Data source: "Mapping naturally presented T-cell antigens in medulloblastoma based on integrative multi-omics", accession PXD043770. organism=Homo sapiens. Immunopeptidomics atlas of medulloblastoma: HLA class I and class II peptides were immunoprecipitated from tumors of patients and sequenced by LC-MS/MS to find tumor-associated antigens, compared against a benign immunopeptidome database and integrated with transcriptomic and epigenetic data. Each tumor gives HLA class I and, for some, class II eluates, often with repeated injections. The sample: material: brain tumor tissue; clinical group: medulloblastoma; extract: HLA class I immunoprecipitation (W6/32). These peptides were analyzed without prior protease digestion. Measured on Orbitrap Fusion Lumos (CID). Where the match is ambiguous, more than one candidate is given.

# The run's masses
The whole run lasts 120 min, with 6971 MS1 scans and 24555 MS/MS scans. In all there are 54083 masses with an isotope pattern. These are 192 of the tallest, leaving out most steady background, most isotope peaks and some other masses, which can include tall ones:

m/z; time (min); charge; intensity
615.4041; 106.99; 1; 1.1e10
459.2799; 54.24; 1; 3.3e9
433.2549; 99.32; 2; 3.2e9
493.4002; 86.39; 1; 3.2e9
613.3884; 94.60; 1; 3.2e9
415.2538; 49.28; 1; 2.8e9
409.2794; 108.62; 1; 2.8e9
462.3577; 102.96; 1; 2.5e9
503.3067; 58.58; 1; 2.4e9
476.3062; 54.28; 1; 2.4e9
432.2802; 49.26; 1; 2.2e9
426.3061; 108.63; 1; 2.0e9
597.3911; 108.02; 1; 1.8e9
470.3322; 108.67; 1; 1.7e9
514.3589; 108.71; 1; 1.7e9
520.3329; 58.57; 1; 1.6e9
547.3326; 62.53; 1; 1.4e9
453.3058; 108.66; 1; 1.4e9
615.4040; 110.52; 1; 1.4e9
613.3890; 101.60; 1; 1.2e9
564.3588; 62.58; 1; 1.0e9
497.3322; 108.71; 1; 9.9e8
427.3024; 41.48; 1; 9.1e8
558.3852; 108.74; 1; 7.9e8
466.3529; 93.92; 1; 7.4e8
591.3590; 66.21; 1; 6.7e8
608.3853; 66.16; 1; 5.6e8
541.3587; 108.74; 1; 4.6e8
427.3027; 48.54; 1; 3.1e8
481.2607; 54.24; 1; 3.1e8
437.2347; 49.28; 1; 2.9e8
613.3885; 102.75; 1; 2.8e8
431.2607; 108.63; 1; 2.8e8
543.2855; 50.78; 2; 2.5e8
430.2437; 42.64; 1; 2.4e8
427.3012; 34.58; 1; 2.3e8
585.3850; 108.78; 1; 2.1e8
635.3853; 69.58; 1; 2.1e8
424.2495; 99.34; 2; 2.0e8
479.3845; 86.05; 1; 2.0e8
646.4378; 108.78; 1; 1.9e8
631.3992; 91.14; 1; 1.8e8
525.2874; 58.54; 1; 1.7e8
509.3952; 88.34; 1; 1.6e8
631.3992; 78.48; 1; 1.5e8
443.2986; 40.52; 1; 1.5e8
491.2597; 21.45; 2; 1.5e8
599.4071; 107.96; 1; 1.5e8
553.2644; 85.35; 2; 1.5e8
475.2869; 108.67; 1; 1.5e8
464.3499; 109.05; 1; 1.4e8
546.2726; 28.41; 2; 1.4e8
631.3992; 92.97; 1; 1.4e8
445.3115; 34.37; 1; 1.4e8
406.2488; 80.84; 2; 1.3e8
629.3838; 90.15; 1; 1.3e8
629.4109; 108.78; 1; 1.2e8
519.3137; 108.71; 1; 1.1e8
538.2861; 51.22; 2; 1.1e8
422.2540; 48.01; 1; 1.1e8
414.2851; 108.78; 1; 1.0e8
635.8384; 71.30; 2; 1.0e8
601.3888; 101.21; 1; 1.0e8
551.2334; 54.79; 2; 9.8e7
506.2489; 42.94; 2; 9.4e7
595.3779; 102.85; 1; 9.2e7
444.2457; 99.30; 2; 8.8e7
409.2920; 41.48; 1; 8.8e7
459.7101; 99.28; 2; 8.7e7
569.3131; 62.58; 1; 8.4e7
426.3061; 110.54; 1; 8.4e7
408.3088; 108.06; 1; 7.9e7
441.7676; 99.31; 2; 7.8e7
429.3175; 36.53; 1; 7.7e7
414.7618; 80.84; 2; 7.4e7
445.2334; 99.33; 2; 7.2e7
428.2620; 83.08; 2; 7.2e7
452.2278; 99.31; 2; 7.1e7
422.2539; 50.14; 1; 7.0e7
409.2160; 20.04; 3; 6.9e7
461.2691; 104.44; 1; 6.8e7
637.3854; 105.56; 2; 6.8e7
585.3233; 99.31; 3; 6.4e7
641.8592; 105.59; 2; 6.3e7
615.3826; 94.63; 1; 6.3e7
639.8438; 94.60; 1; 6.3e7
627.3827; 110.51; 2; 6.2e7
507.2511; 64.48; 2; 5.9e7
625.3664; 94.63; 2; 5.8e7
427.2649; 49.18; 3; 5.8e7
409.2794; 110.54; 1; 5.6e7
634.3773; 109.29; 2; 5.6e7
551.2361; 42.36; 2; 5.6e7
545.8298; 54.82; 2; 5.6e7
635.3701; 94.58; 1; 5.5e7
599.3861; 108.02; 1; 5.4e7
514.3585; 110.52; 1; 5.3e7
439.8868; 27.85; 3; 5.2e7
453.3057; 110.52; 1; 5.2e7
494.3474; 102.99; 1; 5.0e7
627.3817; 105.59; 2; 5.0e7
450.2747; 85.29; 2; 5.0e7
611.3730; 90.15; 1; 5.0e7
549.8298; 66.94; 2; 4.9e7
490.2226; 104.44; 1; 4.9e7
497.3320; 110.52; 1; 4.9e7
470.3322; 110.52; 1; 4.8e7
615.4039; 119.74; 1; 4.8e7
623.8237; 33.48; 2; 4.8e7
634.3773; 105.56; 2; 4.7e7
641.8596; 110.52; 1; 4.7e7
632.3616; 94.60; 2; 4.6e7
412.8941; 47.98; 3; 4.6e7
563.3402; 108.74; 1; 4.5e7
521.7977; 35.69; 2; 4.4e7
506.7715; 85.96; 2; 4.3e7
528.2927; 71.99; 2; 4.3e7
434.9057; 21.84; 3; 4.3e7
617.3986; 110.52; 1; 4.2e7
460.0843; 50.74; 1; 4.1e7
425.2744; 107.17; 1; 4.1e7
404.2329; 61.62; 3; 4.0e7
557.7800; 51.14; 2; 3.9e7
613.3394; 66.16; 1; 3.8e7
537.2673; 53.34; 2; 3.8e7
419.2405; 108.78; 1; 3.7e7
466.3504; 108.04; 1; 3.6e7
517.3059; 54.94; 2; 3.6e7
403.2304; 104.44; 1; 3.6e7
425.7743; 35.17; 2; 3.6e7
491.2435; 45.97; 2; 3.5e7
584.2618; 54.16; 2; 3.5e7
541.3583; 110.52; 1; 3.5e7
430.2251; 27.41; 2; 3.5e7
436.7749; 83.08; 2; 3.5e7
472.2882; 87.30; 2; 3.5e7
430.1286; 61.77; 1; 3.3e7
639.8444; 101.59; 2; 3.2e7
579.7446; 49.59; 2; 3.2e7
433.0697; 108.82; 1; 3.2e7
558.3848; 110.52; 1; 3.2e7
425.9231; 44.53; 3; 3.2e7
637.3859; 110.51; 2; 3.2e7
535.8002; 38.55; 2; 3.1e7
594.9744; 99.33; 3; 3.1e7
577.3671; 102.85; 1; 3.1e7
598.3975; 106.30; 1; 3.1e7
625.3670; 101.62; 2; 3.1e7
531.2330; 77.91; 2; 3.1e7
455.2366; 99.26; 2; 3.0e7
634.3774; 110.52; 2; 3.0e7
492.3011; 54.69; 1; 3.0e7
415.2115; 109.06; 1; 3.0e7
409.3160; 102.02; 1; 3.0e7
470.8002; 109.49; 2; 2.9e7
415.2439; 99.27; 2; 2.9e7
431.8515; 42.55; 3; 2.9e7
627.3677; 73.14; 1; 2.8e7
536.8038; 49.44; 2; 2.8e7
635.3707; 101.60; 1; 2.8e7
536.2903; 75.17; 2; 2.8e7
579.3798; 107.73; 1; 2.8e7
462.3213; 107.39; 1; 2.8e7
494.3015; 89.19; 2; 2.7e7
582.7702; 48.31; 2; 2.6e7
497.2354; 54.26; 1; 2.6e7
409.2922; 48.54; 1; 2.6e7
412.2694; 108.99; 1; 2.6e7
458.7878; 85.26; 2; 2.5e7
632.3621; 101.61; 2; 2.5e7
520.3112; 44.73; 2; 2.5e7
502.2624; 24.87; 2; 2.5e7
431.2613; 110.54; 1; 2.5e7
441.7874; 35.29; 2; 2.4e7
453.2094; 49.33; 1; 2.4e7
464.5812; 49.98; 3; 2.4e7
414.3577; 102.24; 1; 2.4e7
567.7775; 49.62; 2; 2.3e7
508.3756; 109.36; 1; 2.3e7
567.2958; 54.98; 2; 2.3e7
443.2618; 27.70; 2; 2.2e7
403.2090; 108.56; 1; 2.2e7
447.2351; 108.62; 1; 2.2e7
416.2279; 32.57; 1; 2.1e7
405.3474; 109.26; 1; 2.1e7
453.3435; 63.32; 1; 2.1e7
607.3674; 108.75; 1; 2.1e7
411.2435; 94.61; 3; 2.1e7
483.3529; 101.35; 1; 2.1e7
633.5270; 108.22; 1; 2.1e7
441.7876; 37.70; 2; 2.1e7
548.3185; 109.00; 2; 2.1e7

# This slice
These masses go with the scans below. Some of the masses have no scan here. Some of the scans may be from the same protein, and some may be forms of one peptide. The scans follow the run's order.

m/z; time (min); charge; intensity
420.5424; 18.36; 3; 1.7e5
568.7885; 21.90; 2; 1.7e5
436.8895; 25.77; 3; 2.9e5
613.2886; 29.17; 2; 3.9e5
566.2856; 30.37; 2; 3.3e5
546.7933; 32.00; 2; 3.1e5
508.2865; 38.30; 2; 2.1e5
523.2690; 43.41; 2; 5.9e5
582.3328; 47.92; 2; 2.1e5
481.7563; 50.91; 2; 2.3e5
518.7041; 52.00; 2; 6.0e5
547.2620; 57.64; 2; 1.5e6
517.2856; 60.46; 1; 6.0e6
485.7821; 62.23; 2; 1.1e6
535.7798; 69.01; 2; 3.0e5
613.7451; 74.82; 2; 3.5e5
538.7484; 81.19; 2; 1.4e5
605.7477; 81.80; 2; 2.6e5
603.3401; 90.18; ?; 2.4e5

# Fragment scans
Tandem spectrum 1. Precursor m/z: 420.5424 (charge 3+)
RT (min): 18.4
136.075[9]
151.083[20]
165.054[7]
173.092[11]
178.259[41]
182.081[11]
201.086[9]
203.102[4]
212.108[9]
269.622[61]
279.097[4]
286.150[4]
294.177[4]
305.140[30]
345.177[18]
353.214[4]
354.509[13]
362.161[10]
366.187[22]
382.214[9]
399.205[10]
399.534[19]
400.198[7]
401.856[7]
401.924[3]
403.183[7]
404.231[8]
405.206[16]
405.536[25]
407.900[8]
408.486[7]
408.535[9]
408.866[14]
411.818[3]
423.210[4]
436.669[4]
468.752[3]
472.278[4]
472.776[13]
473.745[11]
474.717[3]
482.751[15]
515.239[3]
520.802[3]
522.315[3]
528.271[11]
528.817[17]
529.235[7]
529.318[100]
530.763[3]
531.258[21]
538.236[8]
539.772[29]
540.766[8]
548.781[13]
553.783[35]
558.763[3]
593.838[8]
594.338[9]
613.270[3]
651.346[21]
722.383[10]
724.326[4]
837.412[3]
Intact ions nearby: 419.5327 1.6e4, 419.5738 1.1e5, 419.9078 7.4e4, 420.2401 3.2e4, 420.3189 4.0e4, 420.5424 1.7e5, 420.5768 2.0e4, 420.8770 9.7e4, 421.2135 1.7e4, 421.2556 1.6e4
Top hit: REHDANKINY, 99%
Protein: cGMP-specific 3',5'-cyclic phosphodiesterase (PDE5A, O76074)
Peak annotations:
- 136.08: imm. Y
- 182.08: y1+
- 203.10: b3-H2O++
- 212.11: b3++
- 269.62: b4++
- 279.10: y2-NH3+
- 286.15: b2+
- 305.14: b5++
- 362.16: b6++
- 423.21: b3+
- 473.75: b8-H2O++
- 482.75: b8++
- 530.76: b9-H2O++
- 531.26: b9-NH3++
- 538.24: b4+
- 539.77: b9++
- 651.35: y5+
- 722.38: y6+
- 837.41: y7+

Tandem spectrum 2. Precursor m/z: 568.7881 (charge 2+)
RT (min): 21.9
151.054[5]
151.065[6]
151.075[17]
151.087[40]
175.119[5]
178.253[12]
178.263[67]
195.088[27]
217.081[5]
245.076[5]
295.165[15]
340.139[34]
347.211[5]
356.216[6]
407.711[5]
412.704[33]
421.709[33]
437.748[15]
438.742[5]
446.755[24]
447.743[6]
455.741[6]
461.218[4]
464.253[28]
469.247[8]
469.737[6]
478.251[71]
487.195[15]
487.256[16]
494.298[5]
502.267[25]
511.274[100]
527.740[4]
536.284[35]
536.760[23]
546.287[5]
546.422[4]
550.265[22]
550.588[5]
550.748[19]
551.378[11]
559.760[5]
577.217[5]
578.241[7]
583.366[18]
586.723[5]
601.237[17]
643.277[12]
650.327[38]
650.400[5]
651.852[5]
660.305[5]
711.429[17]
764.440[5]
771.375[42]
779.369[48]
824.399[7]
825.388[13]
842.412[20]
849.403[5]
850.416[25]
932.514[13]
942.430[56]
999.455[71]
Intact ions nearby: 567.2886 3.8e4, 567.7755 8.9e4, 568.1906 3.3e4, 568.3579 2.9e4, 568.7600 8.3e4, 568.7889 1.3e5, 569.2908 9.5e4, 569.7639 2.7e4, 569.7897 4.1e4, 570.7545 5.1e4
Top hit: DEQNRKALY, 99%
Protein: Palmdelphin (PALMD, Q9NP74)
Peak annotations:
- 217.08: a2+
- 245.08: b2+
- 295.17: y2+
- 412.70: b7-H2O++
- 421.71: b7++
- 446.76: y7++
- 469.25: b8-H2O++
- 469.74: b8-NH3++
- 478.25: b8++
- 494.30: y4+
- 502.27: y8-H2O++
- 511.27: y8++
- 643.28: b5+
- 650.40: y5+
- 764.44: y6+
- 771.38: b6+
- 824.40: b7-H2O+
- 825.39: b7-NH3+
- 842.41: b7+

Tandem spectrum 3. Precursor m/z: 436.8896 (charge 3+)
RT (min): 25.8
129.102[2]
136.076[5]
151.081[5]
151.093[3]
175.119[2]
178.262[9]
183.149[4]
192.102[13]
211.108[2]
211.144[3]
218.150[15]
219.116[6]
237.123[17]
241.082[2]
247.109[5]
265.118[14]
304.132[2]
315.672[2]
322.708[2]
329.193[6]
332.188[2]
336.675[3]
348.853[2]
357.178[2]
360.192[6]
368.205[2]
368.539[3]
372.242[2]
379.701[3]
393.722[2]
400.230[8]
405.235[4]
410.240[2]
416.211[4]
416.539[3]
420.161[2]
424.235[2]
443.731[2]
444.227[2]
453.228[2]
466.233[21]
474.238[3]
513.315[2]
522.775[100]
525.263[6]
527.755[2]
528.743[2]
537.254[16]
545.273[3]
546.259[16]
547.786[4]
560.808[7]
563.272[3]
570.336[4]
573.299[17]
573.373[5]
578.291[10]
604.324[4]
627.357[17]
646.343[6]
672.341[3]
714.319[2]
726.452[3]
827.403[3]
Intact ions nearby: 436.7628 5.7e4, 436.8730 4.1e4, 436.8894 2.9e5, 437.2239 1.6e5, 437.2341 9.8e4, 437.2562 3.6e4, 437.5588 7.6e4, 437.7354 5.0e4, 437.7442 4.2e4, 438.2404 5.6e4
Top hit: YTIGRDAQADAK, 90%
Protein: BTB/POZ domain-containing protein KCTD12 (KCTD12, Q96CX2)
Peak annotations:
- 129.10: y1-H2O+
- 136.08: imm. Y
- 218.15: y2+
- 237.12: a2+
- 247.11: b2-H2O+
- 265.12: b2+
- 348.85: y10+++
- 360.19: b3-H2O+
- 453.23: b8++
- 466.23: y9++
- 522.78: y10++
- 537.25: b10-H2O++
- 546.26: b10++
- 573.30: y11++

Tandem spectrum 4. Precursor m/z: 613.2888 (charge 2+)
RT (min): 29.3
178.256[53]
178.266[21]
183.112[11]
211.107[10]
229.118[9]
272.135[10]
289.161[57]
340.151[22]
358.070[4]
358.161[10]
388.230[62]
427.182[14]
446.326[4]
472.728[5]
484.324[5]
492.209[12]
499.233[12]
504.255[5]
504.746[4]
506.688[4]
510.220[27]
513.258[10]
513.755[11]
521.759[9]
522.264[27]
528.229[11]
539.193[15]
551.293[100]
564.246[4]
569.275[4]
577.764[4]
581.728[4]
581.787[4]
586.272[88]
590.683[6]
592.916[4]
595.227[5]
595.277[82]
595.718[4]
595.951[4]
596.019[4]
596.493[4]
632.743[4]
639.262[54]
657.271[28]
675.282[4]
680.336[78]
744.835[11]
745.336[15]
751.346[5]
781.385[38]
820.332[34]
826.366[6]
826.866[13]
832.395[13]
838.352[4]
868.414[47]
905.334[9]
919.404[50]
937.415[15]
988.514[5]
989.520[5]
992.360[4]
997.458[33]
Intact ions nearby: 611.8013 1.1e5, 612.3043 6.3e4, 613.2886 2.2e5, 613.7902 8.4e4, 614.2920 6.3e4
Top hit: EVESTEYVNR, 99%
Protein: Caprin-1 (CAPRIN1, Q14444)
Peak annotations:
- 211.11: b2-H2O+
- 229.12: b2+
- 272.14: y2-NH3+
- 289.16: y2+
- 340.15: b3-H2O+
- 358.16: b3+
- 388.23: y3+
- 427.18: b4-H2O+
- 499.23: y8++
- 528.23: b5-H2O+
- 551.29: y4+
- 657.27: b6-H2O+
- 675.28: b6+
- 680.34: y5+
- 781.39: y6+
- 820.33: b7-H2O+
- 838.35: b7+
- 868.41: y7+
- 919.40: b8-H2O+
- 937.42: b8+
- 997.46: y8+

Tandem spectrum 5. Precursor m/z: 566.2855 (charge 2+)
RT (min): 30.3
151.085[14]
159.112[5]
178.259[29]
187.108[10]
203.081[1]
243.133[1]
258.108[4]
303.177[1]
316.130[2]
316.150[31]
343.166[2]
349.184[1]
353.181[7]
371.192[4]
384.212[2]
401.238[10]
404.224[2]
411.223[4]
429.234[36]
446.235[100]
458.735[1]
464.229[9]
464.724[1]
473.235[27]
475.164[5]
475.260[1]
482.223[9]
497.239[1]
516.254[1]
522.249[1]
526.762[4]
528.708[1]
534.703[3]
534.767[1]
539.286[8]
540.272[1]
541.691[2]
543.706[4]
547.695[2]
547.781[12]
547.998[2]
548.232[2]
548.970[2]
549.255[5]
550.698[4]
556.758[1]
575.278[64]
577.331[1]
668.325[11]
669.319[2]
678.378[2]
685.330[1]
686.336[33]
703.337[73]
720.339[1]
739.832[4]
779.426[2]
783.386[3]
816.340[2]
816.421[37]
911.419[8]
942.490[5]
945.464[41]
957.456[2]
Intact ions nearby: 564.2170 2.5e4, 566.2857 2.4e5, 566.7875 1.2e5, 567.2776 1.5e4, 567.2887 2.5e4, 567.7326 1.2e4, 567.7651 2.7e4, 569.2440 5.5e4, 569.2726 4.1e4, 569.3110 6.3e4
Top hit: SVEIQEPSSR, 99%
Protein: Integrin alpha-6 (ITGA6, P23229)
Peak annotations:
- 159.11: a2+
- 187.11: b2+
- 243.13: internal EI
- 258.11: internal QE
- 316.15: b3+
- 343.17: y6-H2O++
- 349.18: y3+
- 353.18: internal EIQ-H2O
- 371.19: internal EIQ
- 401.24: a4+
- 411.22: b4-H2O+
- 429.23: b4+
- 446.24: y4+
- 464.23: y8-H2O++
- 464.72: y8-NH3++
- 473.24: y8++
- 539.29: b5-H2O+
- 540.27: b5-NH3+
- 575.28: y5+
- 668.33: b6-H2O+
- 685.33: y6-H2O+
- 686.34: b6+
- 703.34: y6+
- 783.39: b7+
- 816.42: y7+
- 945.46: y8+
- 957.46: b9+
Probably mixed in: TSYTTSTITR, 2+, precursor 565.79. Ions: y5+ 577.33, y6+ 678.38, y7+ 779.43, y8+ 942.49

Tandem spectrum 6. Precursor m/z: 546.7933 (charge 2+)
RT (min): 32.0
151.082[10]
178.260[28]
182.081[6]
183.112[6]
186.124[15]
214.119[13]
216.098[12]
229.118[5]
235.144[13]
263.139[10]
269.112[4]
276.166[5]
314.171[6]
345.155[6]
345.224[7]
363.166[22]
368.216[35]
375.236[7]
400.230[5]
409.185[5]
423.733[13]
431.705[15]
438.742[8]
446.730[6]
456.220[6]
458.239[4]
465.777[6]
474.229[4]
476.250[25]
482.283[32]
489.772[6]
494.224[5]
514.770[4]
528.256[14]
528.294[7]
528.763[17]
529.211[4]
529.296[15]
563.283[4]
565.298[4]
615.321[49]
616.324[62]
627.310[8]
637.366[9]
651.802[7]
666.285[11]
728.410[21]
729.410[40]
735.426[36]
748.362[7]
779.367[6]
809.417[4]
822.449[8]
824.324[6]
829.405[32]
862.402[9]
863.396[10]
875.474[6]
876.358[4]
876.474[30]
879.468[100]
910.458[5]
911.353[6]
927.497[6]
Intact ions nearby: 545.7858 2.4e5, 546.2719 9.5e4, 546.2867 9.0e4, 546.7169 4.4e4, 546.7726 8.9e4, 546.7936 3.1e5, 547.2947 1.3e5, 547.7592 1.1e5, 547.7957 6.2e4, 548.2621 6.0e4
Top hit: NVGGQVYVTR, 99%
Protein: BTB/POZ domain-containing protein KCTD12 (KCTD12, Q96CX2)
Peak annotations:
- 186.12: a2+
- 214.12: b2+
- 276.17: y2+
- 375.24: y3+
- 456.22: b5+
- 489.77: y9++
- 637.37: y5+
- 822.45: y7+
- 879.47: y8+
Probably mixed in: NTFISPQQR, 2+, precursor 545.79. Ions: b2+ 216.10, b3+ 363.17, b4+ 476.25, b5+ 563.28, y5+ 615.32, y6+ 728.41, y7+ 875.47

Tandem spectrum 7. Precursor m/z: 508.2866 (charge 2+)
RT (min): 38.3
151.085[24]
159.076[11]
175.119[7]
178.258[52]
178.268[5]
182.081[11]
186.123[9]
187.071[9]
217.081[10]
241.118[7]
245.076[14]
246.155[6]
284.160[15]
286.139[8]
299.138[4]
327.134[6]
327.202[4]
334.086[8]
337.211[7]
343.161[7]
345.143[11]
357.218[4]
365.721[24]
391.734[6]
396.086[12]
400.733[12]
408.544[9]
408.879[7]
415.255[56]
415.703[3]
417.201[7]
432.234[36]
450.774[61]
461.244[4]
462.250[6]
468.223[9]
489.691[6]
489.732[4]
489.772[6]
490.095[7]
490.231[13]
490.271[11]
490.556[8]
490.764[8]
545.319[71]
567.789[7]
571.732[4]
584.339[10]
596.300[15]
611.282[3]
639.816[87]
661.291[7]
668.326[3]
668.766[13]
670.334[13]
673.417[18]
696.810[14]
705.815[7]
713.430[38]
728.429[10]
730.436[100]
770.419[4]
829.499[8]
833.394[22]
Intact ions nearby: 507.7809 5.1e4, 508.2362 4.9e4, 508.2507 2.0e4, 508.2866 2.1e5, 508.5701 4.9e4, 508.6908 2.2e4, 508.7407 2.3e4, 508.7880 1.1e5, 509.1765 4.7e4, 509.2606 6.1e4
Top hit: DAVGKIWAR, 99%
Protein: Protein FAM43B (FAM43B, Q6ZT52)
Peak annotations:
- 159.08: a2+
- 175.12: y1+
- 186.12: internal GK
- 187.07: b2+
- 246.16: y2+
- 284.16: b6-NH3++
- 286.14: b3+
- 337.21: y5++
- 343.16: b4+
- 365.72: y6++
- 415.26: y7++
- 432.23: y3+
- 450.77: y8++
- 545.32: y4+
- 584.34: b6+
- 673.42: y5+
- 730.44: y6+
- 770.42: b7+
- 829.50: y7+

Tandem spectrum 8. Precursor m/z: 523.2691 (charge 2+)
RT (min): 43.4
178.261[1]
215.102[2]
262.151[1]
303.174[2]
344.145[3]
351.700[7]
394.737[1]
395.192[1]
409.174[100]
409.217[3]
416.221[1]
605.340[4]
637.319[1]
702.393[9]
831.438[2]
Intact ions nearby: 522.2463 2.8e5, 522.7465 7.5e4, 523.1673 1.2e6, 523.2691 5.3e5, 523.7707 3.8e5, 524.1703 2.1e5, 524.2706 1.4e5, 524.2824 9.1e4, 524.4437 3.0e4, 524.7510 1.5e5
Top hit: VDEPPVFSR, 99%
Protein: Cadherin-10 (CDH10, Q9Y6N8)
Peak annotations:
- 215.10: b2+
- 262.15: y2+
- 303.17: y5++
- 344.15: b3+
- 351.70: y6++
- 409.22: y3+
- 416.22: y7++
- 605.34: y5+
- 637.32: b6+
- 702.39: y6+
- 831.44: y7+

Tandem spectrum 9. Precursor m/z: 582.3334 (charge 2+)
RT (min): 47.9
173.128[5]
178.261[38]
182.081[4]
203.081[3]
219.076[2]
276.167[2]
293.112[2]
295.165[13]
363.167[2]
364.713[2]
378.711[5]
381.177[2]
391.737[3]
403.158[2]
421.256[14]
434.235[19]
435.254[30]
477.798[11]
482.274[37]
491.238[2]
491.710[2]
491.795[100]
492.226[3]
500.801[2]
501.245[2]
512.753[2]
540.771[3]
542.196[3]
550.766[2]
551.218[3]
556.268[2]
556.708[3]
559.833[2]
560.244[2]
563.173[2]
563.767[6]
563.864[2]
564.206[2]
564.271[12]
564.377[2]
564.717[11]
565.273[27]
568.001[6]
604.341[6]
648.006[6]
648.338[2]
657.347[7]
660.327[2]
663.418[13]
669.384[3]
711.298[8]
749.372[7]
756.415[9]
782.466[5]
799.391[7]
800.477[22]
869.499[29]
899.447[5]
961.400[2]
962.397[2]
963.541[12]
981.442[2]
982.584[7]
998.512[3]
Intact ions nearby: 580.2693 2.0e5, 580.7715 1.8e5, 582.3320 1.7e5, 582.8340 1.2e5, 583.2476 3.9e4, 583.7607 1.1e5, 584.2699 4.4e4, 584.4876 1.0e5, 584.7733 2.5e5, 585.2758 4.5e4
Top hit: SLYHRVLLY, 99%
Protein: Brefeldin A-inhibited guanine nucleotide-exchange protein 3 (ARFGEF3, Q5TH69)
Peak annotations:
- 173.13: a2+
- 182.08: y1+
- 295.17: y2+
- 378.71: b6++
- 435.25: b7++
- 482.27: y7++
- 491.80: b8++
- 501.25: b4+
- 657.35: b5+
- 663.42: y5+
- 756.42: b6+
- 800.48: y6+
- 869.50: b7+
- 963.54: y7+
- 982.58: b8+

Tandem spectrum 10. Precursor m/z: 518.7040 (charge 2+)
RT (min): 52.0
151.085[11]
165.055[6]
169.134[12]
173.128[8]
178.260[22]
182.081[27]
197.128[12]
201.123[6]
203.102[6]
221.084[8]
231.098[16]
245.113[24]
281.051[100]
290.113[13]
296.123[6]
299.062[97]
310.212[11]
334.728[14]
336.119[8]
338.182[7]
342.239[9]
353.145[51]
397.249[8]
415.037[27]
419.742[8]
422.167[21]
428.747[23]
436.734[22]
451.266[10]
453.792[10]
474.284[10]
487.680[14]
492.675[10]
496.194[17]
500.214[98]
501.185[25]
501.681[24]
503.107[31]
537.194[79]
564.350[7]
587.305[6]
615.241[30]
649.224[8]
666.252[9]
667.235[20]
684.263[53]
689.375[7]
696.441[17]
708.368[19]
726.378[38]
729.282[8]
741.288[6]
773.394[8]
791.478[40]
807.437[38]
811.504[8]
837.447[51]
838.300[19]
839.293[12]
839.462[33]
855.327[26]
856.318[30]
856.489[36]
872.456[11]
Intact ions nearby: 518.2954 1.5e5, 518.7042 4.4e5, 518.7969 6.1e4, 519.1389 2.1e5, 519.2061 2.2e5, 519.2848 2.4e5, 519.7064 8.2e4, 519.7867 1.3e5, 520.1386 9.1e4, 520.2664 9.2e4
Top hit: GSYNDFGNY, 99%
Protein: Heterogeneous nuclear ribonucleoprotein A1 (HNRNPA1, P09651) (or a close relative)
Peak annotations:
- 182.08: y1+
- 290.11: b3-H2O+
- 296.12: y2+
- 336.12: y3-NH3+
- 353.15: y3+
- 422.17: b4+
- 500.21: y4+
- 537.19: b5+
- 615.24: y5+
- 666.25: b6-H2O+
- 667.24: b6-NH3+
- 684.26: b6+
- 729.28: y6+
- 741.29: b7+
- 838.30: b8-NH3+
- 855.33: b8+
Probably mixed in: TVSDAILRY, 2+, precursor 519.28. Ions: b2+ 201.12, y2+ 338.18, y3+ 451.27, y4+ 564.35, b6+ 587.31, y7+ 837.45, b8+ 856.49

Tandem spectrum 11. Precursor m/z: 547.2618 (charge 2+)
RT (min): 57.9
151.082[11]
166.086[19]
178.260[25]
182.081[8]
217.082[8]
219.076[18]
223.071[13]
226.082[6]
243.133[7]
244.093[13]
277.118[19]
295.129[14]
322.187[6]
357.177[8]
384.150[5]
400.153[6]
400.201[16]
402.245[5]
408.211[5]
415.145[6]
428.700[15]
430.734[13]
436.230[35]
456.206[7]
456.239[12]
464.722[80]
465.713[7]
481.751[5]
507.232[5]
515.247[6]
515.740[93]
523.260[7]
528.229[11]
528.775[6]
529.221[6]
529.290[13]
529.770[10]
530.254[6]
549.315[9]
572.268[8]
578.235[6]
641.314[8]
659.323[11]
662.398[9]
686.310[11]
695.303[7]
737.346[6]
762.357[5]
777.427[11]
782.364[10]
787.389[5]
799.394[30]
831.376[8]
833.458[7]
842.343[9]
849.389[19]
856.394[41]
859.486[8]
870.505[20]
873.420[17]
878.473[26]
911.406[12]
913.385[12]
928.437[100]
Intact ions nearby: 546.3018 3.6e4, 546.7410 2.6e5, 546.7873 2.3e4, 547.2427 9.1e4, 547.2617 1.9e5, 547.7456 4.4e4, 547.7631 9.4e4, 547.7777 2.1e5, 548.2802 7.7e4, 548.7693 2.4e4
Top hit: QEVTNNLEF, 99%
Protein: Caprin-1 (CAPRIN1, Q14444)
Peak annotations:
- 166.09: y1+
- 277.12: y2-H2O+
- 295.13: y2+
- 357.18: b3+
- 408.21: y3+
- 572.27: b5+
- 686.31: b6+
- 737.35: y6+
- 782.36: b7-NH3+
- 799.39: b7+
- 911.41: b8-NH3+
- 928.44: b8+
Probably mixed in: SETDLLNRF, 2+, precursor 547.78. Ions: b2+ 217.08, y2+ 322.19, y3+ 436.23, y4+ 549.32, b6+ 659.32, y5+ 662.40, y6+ 777.43, y7+ 878.47

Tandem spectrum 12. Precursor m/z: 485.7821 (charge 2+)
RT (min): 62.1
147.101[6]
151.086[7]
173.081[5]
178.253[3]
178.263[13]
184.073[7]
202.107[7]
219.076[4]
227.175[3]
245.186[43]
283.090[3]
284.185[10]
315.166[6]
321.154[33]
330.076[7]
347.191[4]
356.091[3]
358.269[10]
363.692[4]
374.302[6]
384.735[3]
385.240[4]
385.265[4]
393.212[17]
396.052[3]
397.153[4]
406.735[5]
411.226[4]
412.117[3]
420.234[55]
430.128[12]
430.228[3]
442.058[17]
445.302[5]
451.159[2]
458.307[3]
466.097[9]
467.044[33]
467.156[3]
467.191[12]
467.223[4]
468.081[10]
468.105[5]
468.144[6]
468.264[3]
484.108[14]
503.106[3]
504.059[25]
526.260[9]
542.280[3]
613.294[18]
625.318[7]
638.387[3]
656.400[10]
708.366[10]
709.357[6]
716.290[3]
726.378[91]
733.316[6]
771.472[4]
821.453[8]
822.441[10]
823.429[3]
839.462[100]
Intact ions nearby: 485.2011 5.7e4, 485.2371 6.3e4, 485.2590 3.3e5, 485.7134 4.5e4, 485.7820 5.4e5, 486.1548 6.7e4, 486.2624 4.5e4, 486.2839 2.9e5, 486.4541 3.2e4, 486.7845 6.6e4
Top hit: ISNPNSIIL, 99%
Protein: Dynamin-1-like protein (DNM1L, O00429)
Peak annotations:
- 227.18: y2-H2O+
- 245.19: y2+
- 315.17: b3+
- 358.27: y3+
- 445.30: y4+
- 526.26: b5+
- 613.29: b6+
- 638.39: y6-H2O+
- 656.40: y6+
- 708.37: b7-H2O+
- 709.36: b7-NH3+
- 726.38: b7+
- 821.45: b8-H2O+
- 822.44: b8-NH3+
- 839.46: b8+

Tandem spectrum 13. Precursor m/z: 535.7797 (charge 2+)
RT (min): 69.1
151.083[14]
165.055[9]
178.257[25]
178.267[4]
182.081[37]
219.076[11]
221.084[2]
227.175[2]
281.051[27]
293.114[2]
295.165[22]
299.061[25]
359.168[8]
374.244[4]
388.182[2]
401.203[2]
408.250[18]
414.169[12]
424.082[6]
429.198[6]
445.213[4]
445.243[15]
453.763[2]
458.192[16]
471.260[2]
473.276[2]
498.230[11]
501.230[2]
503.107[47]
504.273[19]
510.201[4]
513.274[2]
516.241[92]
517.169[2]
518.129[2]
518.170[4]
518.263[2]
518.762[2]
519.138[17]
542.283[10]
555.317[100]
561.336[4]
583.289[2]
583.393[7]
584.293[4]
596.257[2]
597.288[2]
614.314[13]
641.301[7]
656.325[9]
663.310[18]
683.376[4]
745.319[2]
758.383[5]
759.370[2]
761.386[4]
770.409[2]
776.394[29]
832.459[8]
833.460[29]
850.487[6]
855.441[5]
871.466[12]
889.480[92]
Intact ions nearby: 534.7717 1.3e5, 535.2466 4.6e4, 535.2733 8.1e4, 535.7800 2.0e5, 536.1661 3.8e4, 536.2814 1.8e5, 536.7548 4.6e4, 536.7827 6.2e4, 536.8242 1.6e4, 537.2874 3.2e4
Top hit: DEIAPHIIY, 85%; alternatively EYQNKLIY, 10%
Protein: Succinyl-CoA:glutarate CoA-transferase (SUGCT, Q9HAC7)
Peak annotations (first sequence):
- 182.08: y1+
- 295.17: y2+
- 401.20: a4+
- 408.25: y3+
- 429.20: b4+
- 445.24: b8++
- 663.31: b6+
- 758.38: b7-H2O+
- 776.39: b7+
- 871.47: b8-H2O+
- 889.48: b8+

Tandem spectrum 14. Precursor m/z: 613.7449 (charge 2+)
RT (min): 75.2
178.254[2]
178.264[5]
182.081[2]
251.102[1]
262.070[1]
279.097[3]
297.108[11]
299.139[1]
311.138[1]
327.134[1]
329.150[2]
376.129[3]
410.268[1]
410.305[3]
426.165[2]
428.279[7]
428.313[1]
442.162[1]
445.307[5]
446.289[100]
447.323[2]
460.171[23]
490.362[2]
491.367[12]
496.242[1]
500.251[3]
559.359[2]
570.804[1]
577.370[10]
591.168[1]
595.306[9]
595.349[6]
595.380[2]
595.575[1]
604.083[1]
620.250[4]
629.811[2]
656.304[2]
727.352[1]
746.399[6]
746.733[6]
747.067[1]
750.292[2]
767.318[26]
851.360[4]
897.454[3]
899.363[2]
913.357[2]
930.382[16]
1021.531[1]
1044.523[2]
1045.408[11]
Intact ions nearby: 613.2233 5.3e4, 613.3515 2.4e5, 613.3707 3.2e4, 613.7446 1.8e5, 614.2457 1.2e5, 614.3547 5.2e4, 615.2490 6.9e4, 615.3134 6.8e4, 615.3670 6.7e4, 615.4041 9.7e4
Top hit: NNM(ox)PFFYDY, 99%
Protein: Probable E3 ubiquitin-protein ligase HECTD4 (HECTD4, Q9Y4D8)
Peak annotations:
- 182.08: y1+
- 279.10: y2-H2O+
- 297.11: y2+
- 376.13: b3+
- 426.17: internal FYD
- 442.16: y3-H2O+
- 460.17: y3+
- 620.25: b5+
- 750.29: b6-NH3+
- 767.32: b6+
- 851.36: y6+
- 913.36: b7-NH3+
- 930.38: b7+
- 1045.41: b8+

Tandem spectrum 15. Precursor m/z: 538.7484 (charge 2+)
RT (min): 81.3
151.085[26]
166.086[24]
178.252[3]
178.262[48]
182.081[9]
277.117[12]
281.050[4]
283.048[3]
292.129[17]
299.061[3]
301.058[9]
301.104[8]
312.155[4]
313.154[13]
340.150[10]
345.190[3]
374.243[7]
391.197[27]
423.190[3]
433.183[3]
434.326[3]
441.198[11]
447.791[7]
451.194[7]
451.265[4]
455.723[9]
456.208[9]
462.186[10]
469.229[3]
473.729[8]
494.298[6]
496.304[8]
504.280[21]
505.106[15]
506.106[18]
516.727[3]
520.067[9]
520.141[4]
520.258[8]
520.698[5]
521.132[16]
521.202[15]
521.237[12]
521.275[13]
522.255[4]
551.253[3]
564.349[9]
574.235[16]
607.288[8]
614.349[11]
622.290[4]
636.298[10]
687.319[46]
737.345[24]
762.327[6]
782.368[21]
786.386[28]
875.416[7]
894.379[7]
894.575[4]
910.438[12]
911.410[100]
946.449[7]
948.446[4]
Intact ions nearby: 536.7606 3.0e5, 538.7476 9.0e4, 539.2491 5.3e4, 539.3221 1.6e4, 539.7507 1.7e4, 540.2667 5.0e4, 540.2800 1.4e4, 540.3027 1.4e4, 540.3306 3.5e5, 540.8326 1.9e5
Relative to scan 11, the neutral mass is about 17.03 Da lighter. The peaks in common include that scan's y1+ and y6+. Moved by the same mass: scan 11's b3+ to 340.15, b7+ to 782.37, b8+ to 911.41.
Top hit: (pyro)-QEVTNNLEF, 99%
Protein: Caprin-1 (CAPRIN1, Q14444)
Peak annotations:
- 166.09: y1+
- 277.12: y2-H2O+
- 312.16: a3+
- 340.15: b3+
- 423.19: b4-H2O+
- 441.20: b4+
- 522.26: y4+
- 636.30: y5+
- 737.35: y6+
- 782.37: b7+
- 894.38: b8-NH3+
- 911.41: b8+

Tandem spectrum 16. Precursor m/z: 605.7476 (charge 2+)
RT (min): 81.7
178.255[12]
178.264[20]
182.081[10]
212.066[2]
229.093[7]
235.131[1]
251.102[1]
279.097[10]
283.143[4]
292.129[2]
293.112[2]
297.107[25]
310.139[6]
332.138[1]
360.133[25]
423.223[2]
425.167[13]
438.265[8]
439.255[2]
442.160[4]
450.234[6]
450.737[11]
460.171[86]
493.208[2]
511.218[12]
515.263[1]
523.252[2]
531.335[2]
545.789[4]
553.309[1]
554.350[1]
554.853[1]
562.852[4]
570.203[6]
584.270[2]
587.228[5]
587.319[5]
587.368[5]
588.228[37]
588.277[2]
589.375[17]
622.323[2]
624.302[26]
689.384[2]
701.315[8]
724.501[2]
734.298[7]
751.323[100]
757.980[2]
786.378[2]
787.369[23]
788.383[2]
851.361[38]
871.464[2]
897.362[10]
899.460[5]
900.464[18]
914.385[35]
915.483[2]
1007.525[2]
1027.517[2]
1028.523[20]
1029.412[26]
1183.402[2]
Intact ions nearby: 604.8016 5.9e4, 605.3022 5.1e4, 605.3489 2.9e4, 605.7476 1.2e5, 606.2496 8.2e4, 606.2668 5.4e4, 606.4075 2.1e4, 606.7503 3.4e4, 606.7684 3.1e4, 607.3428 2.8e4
Against scan 14, this peptide measures about 15.99 Da lighter. The peaks in common include scan 14's y1+, y2+, y3+ and y6+. Moved by the same mass: scan 14's b3+ to 360.13, b6+ to 751.32, b7+ to 914.39, b8+ to 1029.41.
Top hit: NNMPFFYDY, 99%
Protein: Probable E3 ubiquitin-protein ligase HECTD4 (HECTD4, Q9Y4D8)
Peak annotations:
- 182.08: y1+
- 212.07: b2-NH3+
- 229.09: b2+
- 279.10: y2-H2O+
- 297.11: y2+
- 332.14: a3+
- 360.13: b3+
- 442.16: y3-H2O+
- 460.17: y3+
- 587.23: b5-NH3+
- 734.30: b6-NH3+
- 751.32: b6+
- 851.36: y6+
- 897.36: b7-NH3+
- 914.39: b7+
- 1029.41: b8+
Probably mixed in: SFFEIYNEY, 2+, precursor 606.27. Ions: y3+ 425.17, b4+ 511.22, y4+ 588.23, b5+ 624.30, y5+ 701.32, b6+ 787.37

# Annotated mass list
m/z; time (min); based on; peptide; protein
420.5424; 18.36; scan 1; REHDANKINY; PDE5A
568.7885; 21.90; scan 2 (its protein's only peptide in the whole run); DEQNRKALY; PALMD (rests on one peptide)
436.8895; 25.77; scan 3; YTIGRDAQADAK; KCTD12
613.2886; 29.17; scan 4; EVESTEYVNR; CAPRIN1
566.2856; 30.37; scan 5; SVEIQEPSSR; ITGA6
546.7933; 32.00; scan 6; NVGGQVYVTR; KCTD12
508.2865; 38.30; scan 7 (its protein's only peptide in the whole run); DAVGKIWAR; FAM43B (rests on one peptide)
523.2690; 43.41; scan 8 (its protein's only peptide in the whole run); VDEPPVFSR; CDH10 (rests on one peptide)
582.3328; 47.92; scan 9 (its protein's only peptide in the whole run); SLYHRVLLY; ARFGEF3 (rests on one peptide)
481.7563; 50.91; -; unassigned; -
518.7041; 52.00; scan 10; GSYNDFGNY; HNRNPA1 (or a close relative)
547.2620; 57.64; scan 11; QEVTNNLEF; CAPRIN1
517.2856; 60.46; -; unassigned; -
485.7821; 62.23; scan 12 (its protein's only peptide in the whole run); ISNPNSIIL; DNM1L (rests on one peptide)
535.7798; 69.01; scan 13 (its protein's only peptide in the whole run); DEIAPHIIY; SUGCT (rests on one peptide)
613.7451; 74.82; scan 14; NNM(ox)PFFYDY; HECTD4
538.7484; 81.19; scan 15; (pyro)-QEVTNNLEF; CAPRIN1
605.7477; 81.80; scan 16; NNMPFFYDY; HECTD4
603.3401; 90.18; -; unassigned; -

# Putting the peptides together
- Scans 3 and 6: 2 peptides of BTB/POZ domain-containing protein KCTD12 (KCTD12, Q96CX2). These scans cover residues 39-48 and 218-229 of its 325 residues.
- Scans 4, 11 and 15: 2 peptides of Caprin-1 (CAPRIN1, Q14444). These scans cover residues 100-108 and 288-297 of its 709 residues.